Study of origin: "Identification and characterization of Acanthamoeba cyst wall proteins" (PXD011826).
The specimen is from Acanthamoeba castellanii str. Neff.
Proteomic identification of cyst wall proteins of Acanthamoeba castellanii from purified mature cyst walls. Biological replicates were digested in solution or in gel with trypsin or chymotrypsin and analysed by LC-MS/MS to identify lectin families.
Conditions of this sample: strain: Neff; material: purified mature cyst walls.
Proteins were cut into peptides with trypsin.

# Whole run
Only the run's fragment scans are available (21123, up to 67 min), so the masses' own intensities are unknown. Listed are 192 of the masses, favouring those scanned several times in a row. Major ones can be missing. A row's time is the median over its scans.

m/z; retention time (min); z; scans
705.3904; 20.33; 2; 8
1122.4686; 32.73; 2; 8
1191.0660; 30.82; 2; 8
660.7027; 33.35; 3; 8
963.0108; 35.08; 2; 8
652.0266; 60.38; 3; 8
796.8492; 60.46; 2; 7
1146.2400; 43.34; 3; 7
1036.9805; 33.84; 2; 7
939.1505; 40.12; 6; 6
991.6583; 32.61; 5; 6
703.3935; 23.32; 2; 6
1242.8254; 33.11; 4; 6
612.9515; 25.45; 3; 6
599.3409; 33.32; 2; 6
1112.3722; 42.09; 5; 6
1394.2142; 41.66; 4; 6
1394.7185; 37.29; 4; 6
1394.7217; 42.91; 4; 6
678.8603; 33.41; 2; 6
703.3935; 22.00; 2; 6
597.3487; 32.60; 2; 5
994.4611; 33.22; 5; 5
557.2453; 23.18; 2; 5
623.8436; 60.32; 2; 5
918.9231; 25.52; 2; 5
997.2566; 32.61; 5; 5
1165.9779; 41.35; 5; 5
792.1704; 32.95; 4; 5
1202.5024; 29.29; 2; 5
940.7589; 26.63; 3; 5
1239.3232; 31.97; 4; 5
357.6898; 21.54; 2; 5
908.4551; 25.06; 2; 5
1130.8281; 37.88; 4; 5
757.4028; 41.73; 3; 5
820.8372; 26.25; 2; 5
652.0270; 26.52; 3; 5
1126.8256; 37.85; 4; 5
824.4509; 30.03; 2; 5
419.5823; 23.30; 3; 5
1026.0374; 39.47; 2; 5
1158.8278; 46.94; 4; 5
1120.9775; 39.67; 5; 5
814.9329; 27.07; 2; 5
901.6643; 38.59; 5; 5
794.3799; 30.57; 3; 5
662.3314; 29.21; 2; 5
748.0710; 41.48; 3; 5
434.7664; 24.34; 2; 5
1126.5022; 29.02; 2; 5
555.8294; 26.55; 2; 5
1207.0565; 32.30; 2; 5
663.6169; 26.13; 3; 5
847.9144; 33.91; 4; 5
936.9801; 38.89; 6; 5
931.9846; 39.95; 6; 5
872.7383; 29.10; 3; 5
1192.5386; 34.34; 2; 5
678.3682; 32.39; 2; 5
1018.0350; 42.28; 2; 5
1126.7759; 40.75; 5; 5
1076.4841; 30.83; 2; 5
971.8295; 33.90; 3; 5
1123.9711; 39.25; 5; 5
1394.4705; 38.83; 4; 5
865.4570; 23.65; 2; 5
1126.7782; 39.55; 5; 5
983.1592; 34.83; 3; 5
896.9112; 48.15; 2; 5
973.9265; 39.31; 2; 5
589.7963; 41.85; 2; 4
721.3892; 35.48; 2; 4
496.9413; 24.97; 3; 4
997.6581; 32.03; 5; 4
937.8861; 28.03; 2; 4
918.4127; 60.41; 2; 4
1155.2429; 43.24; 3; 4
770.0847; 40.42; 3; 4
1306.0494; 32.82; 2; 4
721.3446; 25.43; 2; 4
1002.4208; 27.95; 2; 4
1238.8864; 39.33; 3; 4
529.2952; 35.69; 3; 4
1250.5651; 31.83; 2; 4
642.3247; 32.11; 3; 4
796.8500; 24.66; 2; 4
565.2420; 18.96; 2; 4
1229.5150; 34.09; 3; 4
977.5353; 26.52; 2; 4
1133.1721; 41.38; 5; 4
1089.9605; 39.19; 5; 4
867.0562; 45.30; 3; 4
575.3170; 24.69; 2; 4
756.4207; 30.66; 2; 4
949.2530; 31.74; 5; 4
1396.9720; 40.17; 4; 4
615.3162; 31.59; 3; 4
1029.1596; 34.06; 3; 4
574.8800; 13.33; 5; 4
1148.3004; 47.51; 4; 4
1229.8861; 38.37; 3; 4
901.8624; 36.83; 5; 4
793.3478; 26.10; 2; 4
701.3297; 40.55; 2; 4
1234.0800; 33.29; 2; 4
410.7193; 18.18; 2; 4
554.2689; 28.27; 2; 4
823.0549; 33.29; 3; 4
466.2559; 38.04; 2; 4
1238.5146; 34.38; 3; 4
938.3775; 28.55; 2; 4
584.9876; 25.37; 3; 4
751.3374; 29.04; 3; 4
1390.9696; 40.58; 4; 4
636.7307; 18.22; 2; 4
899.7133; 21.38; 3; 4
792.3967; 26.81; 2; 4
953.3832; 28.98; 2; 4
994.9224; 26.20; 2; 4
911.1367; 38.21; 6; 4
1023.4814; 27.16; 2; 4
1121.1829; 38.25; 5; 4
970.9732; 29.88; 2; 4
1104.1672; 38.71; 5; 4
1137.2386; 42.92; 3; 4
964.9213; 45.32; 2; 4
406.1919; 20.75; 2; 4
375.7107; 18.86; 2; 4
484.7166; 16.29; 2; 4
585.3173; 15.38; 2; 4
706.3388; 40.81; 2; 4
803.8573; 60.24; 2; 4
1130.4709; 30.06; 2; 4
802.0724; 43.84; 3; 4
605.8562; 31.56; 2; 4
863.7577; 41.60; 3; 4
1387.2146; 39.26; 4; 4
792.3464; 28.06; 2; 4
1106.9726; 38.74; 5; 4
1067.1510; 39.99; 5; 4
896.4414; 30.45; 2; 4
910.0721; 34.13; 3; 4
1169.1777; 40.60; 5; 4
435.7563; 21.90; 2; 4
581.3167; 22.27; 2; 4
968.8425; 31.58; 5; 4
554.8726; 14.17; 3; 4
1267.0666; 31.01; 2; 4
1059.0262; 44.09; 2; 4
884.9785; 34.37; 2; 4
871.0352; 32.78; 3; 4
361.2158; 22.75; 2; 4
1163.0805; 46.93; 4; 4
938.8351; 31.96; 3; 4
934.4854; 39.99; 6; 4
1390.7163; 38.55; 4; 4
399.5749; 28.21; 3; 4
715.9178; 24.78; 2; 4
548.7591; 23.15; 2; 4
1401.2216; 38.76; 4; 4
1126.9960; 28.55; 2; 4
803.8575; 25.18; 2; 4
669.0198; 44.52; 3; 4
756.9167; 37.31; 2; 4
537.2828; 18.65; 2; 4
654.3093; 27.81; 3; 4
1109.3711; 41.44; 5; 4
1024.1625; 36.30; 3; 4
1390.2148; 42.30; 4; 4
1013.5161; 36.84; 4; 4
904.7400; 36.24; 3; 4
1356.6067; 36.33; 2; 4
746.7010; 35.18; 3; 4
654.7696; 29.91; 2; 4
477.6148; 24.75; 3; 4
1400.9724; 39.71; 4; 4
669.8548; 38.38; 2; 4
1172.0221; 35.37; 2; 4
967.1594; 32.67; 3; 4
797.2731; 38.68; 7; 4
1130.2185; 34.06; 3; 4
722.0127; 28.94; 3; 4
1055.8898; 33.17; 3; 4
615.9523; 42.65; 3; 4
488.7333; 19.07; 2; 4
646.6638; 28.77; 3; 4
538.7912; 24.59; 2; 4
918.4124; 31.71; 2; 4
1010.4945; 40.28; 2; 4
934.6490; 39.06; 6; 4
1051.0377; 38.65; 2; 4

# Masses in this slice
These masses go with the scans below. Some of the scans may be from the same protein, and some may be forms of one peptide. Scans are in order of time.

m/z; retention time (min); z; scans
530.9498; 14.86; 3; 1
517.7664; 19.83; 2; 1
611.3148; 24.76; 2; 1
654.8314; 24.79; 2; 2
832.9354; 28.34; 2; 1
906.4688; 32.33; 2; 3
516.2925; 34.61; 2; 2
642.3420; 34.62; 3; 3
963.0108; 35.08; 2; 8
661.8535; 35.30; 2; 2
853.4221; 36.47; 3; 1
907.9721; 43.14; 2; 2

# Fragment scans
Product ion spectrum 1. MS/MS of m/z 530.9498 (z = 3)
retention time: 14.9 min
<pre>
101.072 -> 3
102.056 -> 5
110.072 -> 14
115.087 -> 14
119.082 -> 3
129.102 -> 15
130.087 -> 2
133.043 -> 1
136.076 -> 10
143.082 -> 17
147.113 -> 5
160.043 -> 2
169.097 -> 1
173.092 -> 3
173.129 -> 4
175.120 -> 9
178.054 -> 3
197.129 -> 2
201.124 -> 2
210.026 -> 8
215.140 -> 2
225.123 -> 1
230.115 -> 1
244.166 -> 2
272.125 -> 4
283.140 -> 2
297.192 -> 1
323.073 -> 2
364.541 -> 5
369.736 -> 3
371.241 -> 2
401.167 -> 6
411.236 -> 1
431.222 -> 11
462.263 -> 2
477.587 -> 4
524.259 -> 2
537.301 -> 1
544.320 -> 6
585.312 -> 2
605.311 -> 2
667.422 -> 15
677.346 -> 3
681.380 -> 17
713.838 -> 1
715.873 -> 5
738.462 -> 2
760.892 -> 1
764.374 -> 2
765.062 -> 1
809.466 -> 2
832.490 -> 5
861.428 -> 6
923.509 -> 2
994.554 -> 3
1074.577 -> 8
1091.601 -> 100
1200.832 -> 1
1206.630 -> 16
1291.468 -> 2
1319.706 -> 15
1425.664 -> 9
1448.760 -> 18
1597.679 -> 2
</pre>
Hits: {"AAELDPANKHIQQR": "99%"}
Peak labels: imm. Q 101.072, imm. E 102.056, imm. H 110.072, a2 115.087, b2 143.082, internal PA 169.097, y1 175.120, b3 272.125, internal PAN 283.140, internal PANK 411.236, y7++ 462.263, b10++ 524.259, y4 544.320, y5 681.380, y12-H2O++ 715.873, y6 809.466, y7 923.509, y8 994.554, y9-NH3 1074.577, y9 1091.601, y10 1206.630, y11 1319.706, y12 1448.760

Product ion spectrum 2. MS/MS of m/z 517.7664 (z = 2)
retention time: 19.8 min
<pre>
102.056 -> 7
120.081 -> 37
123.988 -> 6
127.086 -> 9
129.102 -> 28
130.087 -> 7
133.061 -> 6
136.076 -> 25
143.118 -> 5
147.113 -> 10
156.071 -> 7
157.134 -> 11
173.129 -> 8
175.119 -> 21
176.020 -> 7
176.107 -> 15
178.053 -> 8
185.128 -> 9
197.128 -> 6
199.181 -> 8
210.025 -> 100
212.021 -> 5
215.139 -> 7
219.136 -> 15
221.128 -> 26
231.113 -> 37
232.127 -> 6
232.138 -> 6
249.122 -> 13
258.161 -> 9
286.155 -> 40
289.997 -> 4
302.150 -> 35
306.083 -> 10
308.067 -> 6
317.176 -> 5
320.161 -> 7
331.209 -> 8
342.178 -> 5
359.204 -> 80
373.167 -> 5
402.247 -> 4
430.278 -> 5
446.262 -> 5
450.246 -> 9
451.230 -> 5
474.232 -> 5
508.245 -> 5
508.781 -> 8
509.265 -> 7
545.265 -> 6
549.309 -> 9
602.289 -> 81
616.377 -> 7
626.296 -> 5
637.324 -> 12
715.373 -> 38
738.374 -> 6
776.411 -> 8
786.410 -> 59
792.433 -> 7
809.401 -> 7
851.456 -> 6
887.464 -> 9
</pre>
Hits: {"FTALGADPSR": "99%"}
Peak labels: imm. F 120.081, internal AL-CO 157.134, y1 175.119, internal AL 185.128, a2 221.128, b2-H2O 231.113, b2 249.122, b3-H2O 302.150, b3 320.161, y3-NH3 342.178, y3 359.204, y4 474.232, y5 545.265, y6 602.289, y7 715.373, y8 786.410, y9 887.464

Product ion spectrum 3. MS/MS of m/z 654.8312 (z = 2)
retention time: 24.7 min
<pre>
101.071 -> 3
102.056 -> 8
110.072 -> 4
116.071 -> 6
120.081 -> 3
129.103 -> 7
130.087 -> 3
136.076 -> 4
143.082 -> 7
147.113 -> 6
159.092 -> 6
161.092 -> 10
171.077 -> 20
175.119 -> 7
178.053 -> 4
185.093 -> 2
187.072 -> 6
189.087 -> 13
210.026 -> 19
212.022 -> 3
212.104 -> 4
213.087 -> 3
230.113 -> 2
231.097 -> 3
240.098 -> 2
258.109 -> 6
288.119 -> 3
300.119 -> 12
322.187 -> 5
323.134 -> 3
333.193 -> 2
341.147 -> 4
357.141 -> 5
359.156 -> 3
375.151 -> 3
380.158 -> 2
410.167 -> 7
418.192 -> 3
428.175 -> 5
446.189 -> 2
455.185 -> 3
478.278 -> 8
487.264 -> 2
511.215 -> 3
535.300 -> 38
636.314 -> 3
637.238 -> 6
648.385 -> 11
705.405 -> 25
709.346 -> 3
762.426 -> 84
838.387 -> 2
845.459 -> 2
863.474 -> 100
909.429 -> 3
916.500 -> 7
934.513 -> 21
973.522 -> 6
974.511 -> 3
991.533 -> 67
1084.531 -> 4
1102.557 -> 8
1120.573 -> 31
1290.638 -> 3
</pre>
Hits: {"STEGATGGIGGVFR": "99%"}
Peak labels: imm. E 102.056, imm. F 120.081, a2 161.092, b2-H2O 171.077, y1 175.119, internal EG 187.072, b2 189.087, internal GAT-H2O 212.104, internal TE-H2O 213.087, internal GAT 230.113, internal TE 231.097, internal EGA-H2O 240.098, internal EGA 258.109, internal TEG 288.119, b3-H2O 300.119, y2 322.187, b4-H2O 357.141, internal TEGA 359.156, b4 375.151, a5 418.192, b5-H2O 428.175, b5 446.189, y4 478.278, y11-H2O++ 487.264, y5 535.300, y6 648.385, y7 705.405, y8 762.426, y9-H2O 845.459, y9 863.474, y10-H2O 916.500, y10 934.513, y11-H2O 973.522, y11-NH3 974.511, y11 991.533, y12-H2O 1102.557, y12 1120.573

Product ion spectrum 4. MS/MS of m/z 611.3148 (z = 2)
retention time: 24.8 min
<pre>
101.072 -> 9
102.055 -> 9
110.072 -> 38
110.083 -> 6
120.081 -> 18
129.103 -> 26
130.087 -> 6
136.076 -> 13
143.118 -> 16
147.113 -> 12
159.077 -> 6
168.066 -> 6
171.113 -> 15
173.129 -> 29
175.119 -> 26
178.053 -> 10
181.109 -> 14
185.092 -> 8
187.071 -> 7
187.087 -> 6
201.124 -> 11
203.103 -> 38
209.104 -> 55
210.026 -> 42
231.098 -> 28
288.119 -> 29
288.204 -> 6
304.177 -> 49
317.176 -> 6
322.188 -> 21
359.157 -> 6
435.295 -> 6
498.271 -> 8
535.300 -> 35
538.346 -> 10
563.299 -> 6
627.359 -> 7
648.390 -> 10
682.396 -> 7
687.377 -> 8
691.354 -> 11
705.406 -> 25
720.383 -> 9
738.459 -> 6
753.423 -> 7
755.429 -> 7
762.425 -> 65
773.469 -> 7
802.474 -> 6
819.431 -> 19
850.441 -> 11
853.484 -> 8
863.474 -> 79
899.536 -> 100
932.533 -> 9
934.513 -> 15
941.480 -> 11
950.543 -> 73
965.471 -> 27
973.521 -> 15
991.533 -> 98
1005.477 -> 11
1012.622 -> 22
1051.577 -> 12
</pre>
Compared with scan 3, this peptide measures about 87.03 Da lighter. Shared peaks include scan 3's y2, y5, y6, y7, y8, y9, y10 and y11. Shifted by that mass: that scan's b4 to 288.119 (b3 here), b5 to 359.157 (b4 here).
Hits: {"TEGATGGIGGVFR": "99%"}
Peak labels: imm. E 102.055, imm. F 120.081, y1 175.119, a2 203.103, b2 231.098, b3 288.119, y2-H2O 304.177, y2 322.188, b4 359.157, y5 535.300, y6 648.390, y7 705.406, y8 762.425, y9 863.474, y10 934.513, y11-H2O 973.521, y11 991.533

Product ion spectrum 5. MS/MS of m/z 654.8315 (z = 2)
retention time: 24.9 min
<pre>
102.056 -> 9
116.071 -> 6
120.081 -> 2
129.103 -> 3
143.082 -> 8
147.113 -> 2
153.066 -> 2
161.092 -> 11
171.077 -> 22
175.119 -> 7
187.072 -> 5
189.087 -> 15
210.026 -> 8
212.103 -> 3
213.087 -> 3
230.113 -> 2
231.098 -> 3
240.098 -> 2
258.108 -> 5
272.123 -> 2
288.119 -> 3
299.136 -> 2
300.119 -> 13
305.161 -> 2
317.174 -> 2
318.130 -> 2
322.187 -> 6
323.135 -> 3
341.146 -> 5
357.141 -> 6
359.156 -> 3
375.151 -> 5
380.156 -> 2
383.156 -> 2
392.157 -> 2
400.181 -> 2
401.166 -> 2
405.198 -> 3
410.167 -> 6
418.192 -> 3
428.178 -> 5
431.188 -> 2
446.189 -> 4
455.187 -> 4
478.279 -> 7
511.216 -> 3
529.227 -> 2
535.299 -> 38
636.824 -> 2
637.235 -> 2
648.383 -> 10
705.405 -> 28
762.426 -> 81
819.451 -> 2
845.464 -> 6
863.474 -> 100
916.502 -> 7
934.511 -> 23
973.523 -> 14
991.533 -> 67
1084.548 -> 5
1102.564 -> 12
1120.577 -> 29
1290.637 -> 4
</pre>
Same precursor as scan 3 and at about the same time. The peaks in common include that scan's y5, y6, y7, y8, y9, y10, y11 and y12.
Hits: {"STEGATGGIGGVFR": "99%"}
Peak labels: imm. E 102.056, imm. F 120.081, a2 161.092, b2-H2O 171.077, y1 175.119, internal EG 187.072, b2 189.087, internal GAT-H2O 212.103, internal TE-H2O 213.087, internal GAT 230.113, internal TE 231.098, internal EGA-H2O 240.098, internal EGA 258.108, internal TEG 288.119, b3-H2O 300.119, y2-NH3 305.161, b3 318.130, y2 322.187, b4-H2O 357.141, internal TEGA 359.156, b4 375.151, a5 418.192, b5-H2O 428.178, b5 446.189, y4 478.279, b6-H2O 529.227, y5 535.299, y6 648.383, y7 705.405, y8 762.426, y9-H2O 845.464, y9 863.474, y10-H2O 916.502, y10 934.511, y11-H2O 973.523, y11 991.533, y12-H2O 1102.564, y12 1120.577

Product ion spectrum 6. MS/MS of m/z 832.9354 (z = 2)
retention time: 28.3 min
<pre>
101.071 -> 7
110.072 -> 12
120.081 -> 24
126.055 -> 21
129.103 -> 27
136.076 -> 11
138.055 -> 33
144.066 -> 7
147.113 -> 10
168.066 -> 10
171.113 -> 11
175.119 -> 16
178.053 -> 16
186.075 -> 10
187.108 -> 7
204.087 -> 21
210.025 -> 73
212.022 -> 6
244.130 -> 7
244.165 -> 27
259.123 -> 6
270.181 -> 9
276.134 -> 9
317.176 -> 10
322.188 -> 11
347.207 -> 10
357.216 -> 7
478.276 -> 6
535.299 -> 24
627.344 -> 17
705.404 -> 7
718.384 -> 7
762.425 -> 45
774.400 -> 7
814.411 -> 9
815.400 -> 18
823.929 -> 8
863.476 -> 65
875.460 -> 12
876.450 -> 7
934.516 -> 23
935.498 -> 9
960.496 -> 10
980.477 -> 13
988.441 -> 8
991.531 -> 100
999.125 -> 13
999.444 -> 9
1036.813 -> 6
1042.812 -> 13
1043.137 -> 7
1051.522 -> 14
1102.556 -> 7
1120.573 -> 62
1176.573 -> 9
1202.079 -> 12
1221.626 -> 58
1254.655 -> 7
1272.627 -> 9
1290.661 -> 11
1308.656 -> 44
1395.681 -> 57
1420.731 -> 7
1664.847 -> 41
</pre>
Compared with scan 5, the neutral mass is about 356.21 Da heavier. Shared peaks include that scan's y4, y5, y7, y8, y9, y10, y11 and y12.
Hits: {"LGVSSTEGATGGIGGVFR": "99%"}
Peak labels: imm. F 120.081, b2 171.113, y1 175.119, internal VS 187.108, internal GVS 244.130, b3 270.181, y2 322.188, b4 357.216, y4 478.276, y5 535.299, y7 705.404, y8 762.425, parent-H2O++ 823.929, y9 863.476, y10 934.516, y11 991.531, y12-H2O 1102.556, y12 1120.573, y13 1221.626, y14-H2O 1290.661, y14 1308.656, y15 1395.681

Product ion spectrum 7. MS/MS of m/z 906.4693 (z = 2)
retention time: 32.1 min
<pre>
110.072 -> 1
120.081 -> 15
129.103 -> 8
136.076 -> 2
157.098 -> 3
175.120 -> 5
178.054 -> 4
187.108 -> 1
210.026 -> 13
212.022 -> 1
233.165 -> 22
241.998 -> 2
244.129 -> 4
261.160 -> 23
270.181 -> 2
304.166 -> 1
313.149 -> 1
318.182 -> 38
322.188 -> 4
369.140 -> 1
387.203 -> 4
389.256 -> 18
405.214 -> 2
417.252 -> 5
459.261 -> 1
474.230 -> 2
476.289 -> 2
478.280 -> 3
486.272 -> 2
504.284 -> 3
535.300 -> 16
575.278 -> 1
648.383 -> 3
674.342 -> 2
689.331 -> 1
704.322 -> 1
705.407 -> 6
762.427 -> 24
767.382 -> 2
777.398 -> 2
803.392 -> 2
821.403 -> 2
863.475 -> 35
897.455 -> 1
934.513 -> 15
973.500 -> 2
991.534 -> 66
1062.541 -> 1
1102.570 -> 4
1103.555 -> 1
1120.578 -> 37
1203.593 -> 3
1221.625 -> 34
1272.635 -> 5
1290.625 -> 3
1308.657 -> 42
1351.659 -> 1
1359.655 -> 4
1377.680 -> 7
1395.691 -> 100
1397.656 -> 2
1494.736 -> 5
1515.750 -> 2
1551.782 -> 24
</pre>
Relative to scan 6, the neutral mass is about 147.07 Da heavier. Shared peaks include that scan's y8, y9, y10, y11, y12, y13, y14 and y15. Shifted by that mass: that scan's b2 to 318.182 (b3 here), b3 to 417.252 (b4 here), b4 to 504.284 (b5 here).
Hits: {"FLGVSSTEGATGGIGGVFR": "99%"}
Peak labels: imm. F 120.081, internal GV-CO 129.103, internal GV 157.098, y1 175.120, internal VS 187.108, a2 233.165, internal GVS 244.129, b2 261.160, internal LGV 270.181, internal GVF 304.166, b3 318.182, y2 322.188, a4 389.256, b4 417.252, a5 476.289, y4 478.280, b5-H2O 486.272, b5 504.284, y5 535.300, y6 648.383, y7 705.407, y8 762.427, y17-H2O++ 767.382, b8-H2O 803.392, b8 821.403, y9 863.475, y10 934.513, y11 991.534, y12-H2O 1102.570, y12-NH3 1103.555, y12 1120.578, y13 1221.625, y14 1308.657, y15-H2O 1377.680, y15 1395.691, y17 1551.782

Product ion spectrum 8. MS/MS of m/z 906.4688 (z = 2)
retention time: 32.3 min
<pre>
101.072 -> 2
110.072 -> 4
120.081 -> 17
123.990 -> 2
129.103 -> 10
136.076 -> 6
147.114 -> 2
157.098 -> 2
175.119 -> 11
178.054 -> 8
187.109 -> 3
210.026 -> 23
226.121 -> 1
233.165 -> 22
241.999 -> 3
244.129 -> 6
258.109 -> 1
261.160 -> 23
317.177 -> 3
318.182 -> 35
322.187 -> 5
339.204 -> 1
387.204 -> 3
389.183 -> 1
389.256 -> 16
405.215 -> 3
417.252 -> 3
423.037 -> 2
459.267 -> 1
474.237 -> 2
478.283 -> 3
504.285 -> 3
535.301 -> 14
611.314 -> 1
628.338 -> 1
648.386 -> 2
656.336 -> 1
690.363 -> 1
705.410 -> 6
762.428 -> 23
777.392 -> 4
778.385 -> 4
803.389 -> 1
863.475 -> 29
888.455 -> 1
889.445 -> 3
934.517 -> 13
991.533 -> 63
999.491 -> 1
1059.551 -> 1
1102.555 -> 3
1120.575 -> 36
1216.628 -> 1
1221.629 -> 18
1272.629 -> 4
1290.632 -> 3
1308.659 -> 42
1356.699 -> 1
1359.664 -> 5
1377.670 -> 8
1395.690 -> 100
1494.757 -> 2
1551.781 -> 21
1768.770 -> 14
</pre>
The same precursor as scan 7 and at about the same time. The peaks in common include scan 7's y9, y10, y11, y12, y13, y14, y15 and y17.
Hits: {"FLGVSSTEGATGGIGGVFR": "99%"}
Peak labels: imm. F 120.081, internal GV-CO 129.103, internal GV 157.098, y1 175.119, internal VS 187.109, internal GVS-H2O 226.121, a2 233.165, internal GVS 244.129, internal EGA 258.109, b2 261.160, b3 318.182, y2 322.187, a4 389.256, b4 417.252, y4 478.283, b5 504.285, y5 535.301, y13++ 611.314, y6 648.386, y7 705.410, y8 762.428, b8-H2O 803.389, y9 863.475, y10 934.517, y11 991.533, y12-H2O 1102.555, y12 1120.575, y13 1221.629, y14 1308.659, y15-H2O 1377.670, y15 1395.690, y16 1494.757, y17 1551.781

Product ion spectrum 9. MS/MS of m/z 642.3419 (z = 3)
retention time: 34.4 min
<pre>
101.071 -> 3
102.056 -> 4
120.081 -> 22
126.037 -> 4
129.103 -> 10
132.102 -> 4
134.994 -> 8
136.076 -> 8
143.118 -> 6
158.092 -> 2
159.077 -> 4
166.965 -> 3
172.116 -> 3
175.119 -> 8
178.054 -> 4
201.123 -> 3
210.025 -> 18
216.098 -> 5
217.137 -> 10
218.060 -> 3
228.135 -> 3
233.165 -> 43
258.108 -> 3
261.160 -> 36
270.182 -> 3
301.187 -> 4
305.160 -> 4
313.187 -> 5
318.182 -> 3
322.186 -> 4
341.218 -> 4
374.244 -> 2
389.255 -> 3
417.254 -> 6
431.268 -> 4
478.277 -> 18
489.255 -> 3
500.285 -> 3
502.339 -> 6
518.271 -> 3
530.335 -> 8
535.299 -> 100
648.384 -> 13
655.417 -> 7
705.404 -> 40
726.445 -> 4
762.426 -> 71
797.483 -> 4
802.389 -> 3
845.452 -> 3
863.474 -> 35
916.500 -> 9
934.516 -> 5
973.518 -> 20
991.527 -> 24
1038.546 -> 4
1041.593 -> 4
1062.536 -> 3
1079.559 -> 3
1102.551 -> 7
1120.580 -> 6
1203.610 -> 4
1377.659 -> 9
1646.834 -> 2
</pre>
Compared with scan 7, this peptide measures about 113.08 Da heavier. Recurring here: that scan's y4, y5, y6, y7, y8, y9, y10 and y12. Moved by the same mass: scan 7's b2 to 374.244 (b3 here), b3 to 431.268 (b4 here), b4 to 530.335 (b5 here).
Hits: {"LFLGVSSTEGATGGIGGVFR": "99%"}
Peak labels: imm. E 102.056, imm. F 120.081, y1-NH3 158.092, internal TG 159.077, y1 175.119, internal TGG 216.098, internal GGI 228.135, a2 233.165, internal EGA 258.108, b2 261.160, internal LGV 270.182, y2-NH3 305.160, internal FLG 318.182, y2 322.186, b3 374.244, b4 431.268, y4 478.277, a5 502.339, y5-NH3 518.271, b5 530.335, y5 535.299, y6 648.384, y7 705.404, y8 762.426, y9 863.474, y10-H2O 916.500, y10 934.516, y12 1120.580, y13-H2O 1203.610

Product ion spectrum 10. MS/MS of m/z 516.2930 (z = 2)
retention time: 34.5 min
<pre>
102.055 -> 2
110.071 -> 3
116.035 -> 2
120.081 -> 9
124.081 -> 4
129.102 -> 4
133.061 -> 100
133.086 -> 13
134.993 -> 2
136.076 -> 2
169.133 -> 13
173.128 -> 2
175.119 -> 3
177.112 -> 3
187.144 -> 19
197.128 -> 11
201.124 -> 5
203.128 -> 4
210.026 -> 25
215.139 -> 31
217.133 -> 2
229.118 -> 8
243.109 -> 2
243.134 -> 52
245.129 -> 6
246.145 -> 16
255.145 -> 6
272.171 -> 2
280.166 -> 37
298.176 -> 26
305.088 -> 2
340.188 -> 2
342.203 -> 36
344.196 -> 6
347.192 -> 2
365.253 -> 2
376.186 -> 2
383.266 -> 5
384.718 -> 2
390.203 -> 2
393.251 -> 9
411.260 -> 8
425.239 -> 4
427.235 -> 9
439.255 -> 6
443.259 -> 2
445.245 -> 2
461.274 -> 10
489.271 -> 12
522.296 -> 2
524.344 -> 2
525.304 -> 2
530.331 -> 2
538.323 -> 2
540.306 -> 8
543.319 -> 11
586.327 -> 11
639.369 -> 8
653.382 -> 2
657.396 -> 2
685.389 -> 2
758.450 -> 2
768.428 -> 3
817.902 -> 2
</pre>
Hits: {"LEVFPVTIN": "99%"}
Peak labels: imm. E 102.055, y1-NH3 116.035, imm. F 120.081, y1 133.061, internal PV-CO 169.133, internal VT-CO 173.128, internal PV 197.128, internal VT 201.124, a2 215.139, internal FP-CO 217.133, y2-NH3 229.118, b2 243.134, internal FP 245.129, y2 246.145, internal PVT-H2O 280.166, internal PVT 298.176, b3 342.203, internal VFP 344.196, y3 347.192, internal EVF 376.186, internal PVTI 411.260, internal FPVT 445.245, a4 461.274, b4 489.271, y5-H2O 525.304, y5 543.319, b5 586.327, a6 657.396, b6 685.389, b7-H2O 768.428

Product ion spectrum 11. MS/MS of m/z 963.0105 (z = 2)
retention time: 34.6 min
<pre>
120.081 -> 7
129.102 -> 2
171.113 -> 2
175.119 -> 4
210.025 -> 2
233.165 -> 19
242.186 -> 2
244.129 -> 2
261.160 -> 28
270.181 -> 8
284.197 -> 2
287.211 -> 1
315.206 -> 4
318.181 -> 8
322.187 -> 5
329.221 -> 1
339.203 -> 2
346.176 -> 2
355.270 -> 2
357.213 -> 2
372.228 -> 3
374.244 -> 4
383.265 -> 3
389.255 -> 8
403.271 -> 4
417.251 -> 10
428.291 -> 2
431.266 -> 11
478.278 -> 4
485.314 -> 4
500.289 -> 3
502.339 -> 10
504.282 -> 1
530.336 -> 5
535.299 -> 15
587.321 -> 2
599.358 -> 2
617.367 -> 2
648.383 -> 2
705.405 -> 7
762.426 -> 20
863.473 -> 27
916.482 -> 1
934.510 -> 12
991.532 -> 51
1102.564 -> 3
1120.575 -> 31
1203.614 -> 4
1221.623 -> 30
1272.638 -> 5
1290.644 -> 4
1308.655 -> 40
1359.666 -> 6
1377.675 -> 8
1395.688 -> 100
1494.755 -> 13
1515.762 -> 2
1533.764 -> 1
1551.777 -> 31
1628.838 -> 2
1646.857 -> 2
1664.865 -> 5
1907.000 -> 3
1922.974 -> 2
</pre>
Same neutral mass as scan 9, at another charge and at about the same time. The peaks in common include that scan's y4, y5, y6, y7, y8, y9, y10 and y12.
Hits: {"LFLGVSSTEGATGGIGGVFR": "99%"}
Peak labels: imm. F 120.081, internal LG 171.113, y1 175.119, a2 233.165, internal GVS 244.129, b2 261.160, internal LGV 270.181, internal FLG 318.181, y2 322.187, internal LGVS 357.213, b3 374.244, a4 403.271, internal FLGV 417.251, b4 431.266, y4 478.278, a5 502.339, b5 530.336, y5 535.299, b6-H2O 599.358, b6 617.367, y6 648.383, y7 705.405, y8 762.426, y9 863.473, b9-H2O 916.482, y10 934.510, y11 991.532, y12-H2O 1102.564, y12 1120.575, y13-H2O 1203.614, y13 1221.623, y14-H2O 1290.644, y14 1308.655, y15-H2O 1377.675, y15 1395.688, y16 1494.755, y17-H2O 1533.764, y17 1551.777, y18-H2O 1646.857, y18 1664.865

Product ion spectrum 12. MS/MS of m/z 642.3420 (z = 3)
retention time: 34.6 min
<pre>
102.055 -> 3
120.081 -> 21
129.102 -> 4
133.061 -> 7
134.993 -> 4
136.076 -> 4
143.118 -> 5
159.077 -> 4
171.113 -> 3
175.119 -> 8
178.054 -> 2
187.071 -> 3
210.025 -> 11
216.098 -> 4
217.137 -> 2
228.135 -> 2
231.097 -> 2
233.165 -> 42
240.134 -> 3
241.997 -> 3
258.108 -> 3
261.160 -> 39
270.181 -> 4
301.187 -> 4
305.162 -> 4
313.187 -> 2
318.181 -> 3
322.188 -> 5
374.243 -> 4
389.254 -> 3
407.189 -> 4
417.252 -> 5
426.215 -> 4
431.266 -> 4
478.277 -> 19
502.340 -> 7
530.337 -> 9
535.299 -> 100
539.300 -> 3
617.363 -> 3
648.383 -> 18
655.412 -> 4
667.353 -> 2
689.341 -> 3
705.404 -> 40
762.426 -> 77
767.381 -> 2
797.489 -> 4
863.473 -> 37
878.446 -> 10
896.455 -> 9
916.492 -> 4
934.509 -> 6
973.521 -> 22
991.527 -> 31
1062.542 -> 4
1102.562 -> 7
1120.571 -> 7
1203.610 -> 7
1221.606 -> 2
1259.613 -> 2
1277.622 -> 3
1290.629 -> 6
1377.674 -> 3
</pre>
Same precursor as scan 9 and at about the same time. The peaks in common include scan 9's y4, y5, y6, y7, y8, y9, y10 and y12.
Hits: {"LFLGVSSTEGATGGIGGVFR": "99%"}
Peak labels: imm. E 102.055, imm. F 120.081, internal LG-CO 143.118, internal TG 159.077, internal LG 171.113, y1 175.119, internal EG 187.071, internal TGG 216.098, internal GGI 228.135, internal TE 231.097, a2 233.165, internal EGA 258.108, b2 261.160, internal LGV 270.181, y2-NH3 305.162, internal FLG 318.181, y2 322.188, b3 374.243, internal FLGV 417.252, b4 431.266, y4 478.277, a5 502.340, b5 530.337, y5 535.299, b6 617.363, y6 648.383, y15-H2O++ 689.341, y7 705.404, y8 762.426, y17-H2O++ 767.381, y9 863.473, y10 934.509, y11-H2O 973.521, b11 1062.542, y12-H2O 1102.562, y12 1120.571, y13-H2O 1203.610, b14-H2O 1259.613, b14 1277.622, y14-H2O 1290.629, y15-H2O 1377.674

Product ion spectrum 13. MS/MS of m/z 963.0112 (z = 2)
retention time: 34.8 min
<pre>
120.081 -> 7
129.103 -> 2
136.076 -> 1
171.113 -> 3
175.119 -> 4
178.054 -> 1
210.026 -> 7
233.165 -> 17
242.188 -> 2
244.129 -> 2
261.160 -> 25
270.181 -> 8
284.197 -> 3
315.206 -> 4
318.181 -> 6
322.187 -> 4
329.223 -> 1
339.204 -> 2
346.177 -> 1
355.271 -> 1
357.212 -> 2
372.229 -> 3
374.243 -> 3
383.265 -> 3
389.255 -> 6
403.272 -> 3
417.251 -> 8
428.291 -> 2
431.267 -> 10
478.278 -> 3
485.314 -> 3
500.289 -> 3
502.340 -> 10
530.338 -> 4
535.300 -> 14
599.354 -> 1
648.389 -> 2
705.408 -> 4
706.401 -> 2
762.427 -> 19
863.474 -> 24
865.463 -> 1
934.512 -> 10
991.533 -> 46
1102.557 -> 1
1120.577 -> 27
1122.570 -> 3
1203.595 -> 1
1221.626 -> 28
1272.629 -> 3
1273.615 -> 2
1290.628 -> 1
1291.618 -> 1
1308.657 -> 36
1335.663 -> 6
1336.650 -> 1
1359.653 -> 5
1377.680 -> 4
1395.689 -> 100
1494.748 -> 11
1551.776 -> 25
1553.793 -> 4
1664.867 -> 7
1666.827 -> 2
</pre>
The same precursor as scan 11 and at about the same time. Shared peaks include that scan's y11, y12, y13, y14, y15, y16, y17 and y18.
Hits: {"LFLGVSSTEGATGGIGGVFR": "99%"}
Peak labels: imm. F 120.081, internal LG 171.113, y1 175.119, a2 233.165, internal GVS 244.129, b2 261.160, internal LGV 270.181, internal FLG 318.181, y2 322.187, internal LGVS 357.212, b3 374.243, a4 403.272, internal FLGV 417.251, b4 431.267, y4 478.278, a5 502.340, b5 530.338, y5 535.300, b6-H2O 599.354, y6 648.389, y7 705.408, y8 762.427, y9 863.474, y10 934.512, y11 991.533, y12-H2O 1102.557, y12 1120.577, y13 1221.626, y14 1308.657, y15-H2O 1377.680, y15 1395.689, y16 1494.748, y17 1551.776, y18 1664.867

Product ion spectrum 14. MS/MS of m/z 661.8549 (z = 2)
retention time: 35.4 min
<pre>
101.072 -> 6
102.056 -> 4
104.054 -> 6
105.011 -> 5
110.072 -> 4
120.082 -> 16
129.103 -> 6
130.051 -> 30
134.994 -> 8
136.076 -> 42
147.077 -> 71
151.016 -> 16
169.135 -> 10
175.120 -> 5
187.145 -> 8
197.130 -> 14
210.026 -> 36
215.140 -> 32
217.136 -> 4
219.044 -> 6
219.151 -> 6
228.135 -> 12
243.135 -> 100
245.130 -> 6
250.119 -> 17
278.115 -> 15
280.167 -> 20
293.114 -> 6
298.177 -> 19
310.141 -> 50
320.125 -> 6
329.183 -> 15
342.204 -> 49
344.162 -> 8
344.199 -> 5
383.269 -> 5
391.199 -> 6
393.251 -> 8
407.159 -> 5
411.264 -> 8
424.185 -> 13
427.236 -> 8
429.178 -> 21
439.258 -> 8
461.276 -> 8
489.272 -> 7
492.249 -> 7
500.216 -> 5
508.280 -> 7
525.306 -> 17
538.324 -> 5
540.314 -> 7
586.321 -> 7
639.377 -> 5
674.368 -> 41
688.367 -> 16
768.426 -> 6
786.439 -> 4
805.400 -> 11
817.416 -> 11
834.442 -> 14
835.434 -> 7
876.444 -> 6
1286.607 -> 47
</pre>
Against scan 10, this peptide measures about 291.12 Da heavier. Recurring here: that scan's b2, b3, b4 and b5. Shifted by that mass: scan 10's y1 to 424.185 (y3 here), y5 to 834.442 (y7 here).
Hits: {"LEVFPVTINYQ": "99%"}
Peak labels: imm. Q 101.072, imm. E 102.056, imm. F 120.082, y1-NH3 130.051, imm. Y 136.076, y1 147.077, internal PV-CO 169.135, internal PV 197.130, a2 215.140, internal FP-CO 217.136, internal IN 228.135, b2 243.135, internal FP 245.130, internal NY-CO 250.119, internal NY 278.115, internal PVT-H2O 280.167, y2-NH3 293.114, internal PVT 298.177, y2 310.141, internal TIN 329.183, b3 342.204, internal VFP 344.199, internal INY 391.199, y3-NH3 407.159, internal PVTI 411.264, y3 424.185, a4 461.276, b4 489.272, internal TINY 492.249, internal PVTIN 525.306, b5 586.321, internal PVTINY 688.367, b7-H2O 768.426, b7 786.439, y7-NH3 817.416, y7 834.442

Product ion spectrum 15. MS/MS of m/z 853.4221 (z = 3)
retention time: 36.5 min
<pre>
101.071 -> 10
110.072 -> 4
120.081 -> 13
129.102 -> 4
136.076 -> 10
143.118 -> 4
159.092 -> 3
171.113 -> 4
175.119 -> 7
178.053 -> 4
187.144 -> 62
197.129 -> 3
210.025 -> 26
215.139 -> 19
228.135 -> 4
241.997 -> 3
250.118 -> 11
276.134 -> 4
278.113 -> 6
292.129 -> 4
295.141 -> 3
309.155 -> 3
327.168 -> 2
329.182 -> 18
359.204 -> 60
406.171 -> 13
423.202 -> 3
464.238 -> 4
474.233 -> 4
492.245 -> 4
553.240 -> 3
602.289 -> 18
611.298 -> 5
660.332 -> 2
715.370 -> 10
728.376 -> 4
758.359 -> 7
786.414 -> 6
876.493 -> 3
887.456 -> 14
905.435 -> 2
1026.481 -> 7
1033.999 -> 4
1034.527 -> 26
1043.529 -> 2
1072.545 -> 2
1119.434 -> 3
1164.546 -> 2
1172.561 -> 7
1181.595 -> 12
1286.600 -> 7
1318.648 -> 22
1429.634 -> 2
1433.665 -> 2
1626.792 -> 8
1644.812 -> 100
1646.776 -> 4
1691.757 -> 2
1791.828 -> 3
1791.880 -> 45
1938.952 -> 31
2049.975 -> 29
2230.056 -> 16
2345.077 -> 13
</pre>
Against scan 2, this peptide measures about 1523.73 Da heavier. Shared peaks include that scan's y1, y3, y4, y6, y7, y8 and y9.
Hits: {"TINYQFFPTQHFFTALGADPSR": "99%"}
Peak labels: imm. Q 101.071, imm. H 110.072, imm. F 120.081, imm. Y 136.076, internal LG-CO 143.118, internal LG 171.113, y1 175.119, a2 187.144, b2-H2O 197.129, b2 215.139, internal IN 228.135, internal NY-CO 250.118, internal QF 276.134, internal NY 278.113, internal YQ 292.129, internal PTQ-H2O 309.155, internal PTQ 327.168, b3 329.182, y3 359.204, internal NYQ 406.171, internal QFF 423.202, y4 474.233, b4 492.245, internal NYQF 553.240, y6 602.289, y7 715.370, internal PTQHFF 758.359, y8 786.414, y9 887.456, y18++ 1033.999, y10 1034.527, y20++ 1172.561, y11 1181.595, y12 1318.648, y15-H2O 1626.792, y15 1644.812, y16 1791.880, y17 1938.952, y18-NH3 2049.975, y19 2230.056

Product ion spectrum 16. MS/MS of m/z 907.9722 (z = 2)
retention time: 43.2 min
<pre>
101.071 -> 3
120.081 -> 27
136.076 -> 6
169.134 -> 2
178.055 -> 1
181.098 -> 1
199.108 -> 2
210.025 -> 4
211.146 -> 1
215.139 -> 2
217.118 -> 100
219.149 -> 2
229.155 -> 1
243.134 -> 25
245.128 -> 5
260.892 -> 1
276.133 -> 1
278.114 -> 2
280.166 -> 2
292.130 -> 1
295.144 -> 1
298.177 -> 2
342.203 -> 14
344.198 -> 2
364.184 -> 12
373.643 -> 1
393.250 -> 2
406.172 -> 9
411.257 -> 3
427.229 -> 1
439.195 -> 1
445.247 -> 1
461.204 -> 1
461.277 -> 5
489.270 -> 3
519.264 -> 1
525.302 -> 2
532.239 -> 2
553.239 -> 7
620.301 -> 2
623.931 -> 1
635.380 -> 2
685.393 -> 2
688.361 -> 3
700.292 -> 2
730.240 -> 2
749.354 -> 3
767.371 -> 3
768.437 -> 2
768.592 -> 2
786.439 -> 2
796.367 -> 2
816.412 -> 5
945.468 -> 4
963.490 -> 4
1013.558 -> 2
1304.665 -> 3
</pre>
Against scan 14, this peptide measures about 492.23 Da heavier. The peaks in common include scan 14's b2, b3, b4 and b7.
Hits: {"LEVFPVTINYQFFPT": "99%"}
Peak labels: imm. Q 101.071, imm. F 120.081, imm. Y 136.076, y2-H2O 199.108, a2 215.139, y2 217.118, b2 243.134, internal FP 245.128, internal QF 276.133, internal NY 278.114, internal PVT-H2O 280.166, internal YQ 292.130, internal FF 295.144, internal PVT 298.177, b3 342.203, internal VFP 344.198, y3 364.184, internal NYQ 406.172, internal PVTI 411.257, internal YQF 439.195, internal FPVT 445.247, a4 461.277, b4 489.270, internal PVTIN 525.302, internal NYQF 553.239, b6 685.393, internal PVTINY 688.361, b7-H2O 768.437, b7 786.439, b9 1013.558

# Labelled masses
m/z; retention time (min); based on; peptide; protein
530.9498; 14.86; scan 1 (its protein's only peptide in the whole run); AAELDPANKHIQQR; Glucose repression mediator protein (L8GDE6) (rests on one peptide)
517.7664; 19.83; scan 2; FTALGADPSR; Uncharacterized protein (L8GDY5)
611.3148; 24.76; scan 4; TEGATGGIGGVFR; Uncharacterized protein (L8GDY5)
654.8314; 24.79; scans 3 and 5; STEGATGGIGGVFR; Uncharacterized protein (L8GDY5)
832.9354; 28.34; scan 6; LGVSSTEGATGGIGGVFR; Uncharacterized protein (L8GDY5)
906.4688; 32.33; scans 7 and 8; FLGVSSTEGATGGIGGVFR; Uncharacterized protein (L8GDY5)
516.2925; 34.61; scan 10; LEVFPVTIN; Uncharacterized protein (L8GDY5)
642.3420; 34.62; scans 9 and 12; LFLGVSSTEGATGGIGGVFR; Uncharacterized protein (L8GDY5)
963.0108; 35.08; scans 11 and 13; LFLGVSSTEGATGGIGGVFR; Uncharacterized protein (L8GDY5)
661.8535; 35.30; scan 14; LEVFPVTINYQ; Uncharacterized protein (L8GDY5)
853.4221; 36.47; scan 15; TINYQFFPTQHFFTALGADPSR; Uncharacterized protein (L8GDY5)
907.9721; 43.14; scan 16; LEVFPVTINYQFFPT; Uncharacterized protein (L8GDY5)

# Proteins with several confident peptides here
- Scans 2, 3, 4, 5, 6, 7, 8, 9, 10, 11, 12, 13, 14, 15 and 16: 10 peptides of Uncharacterized protein (ACA1_145900, L8GDY5). These scans cover residues 1005-1032 and 1035-1054 of its 1101 residues.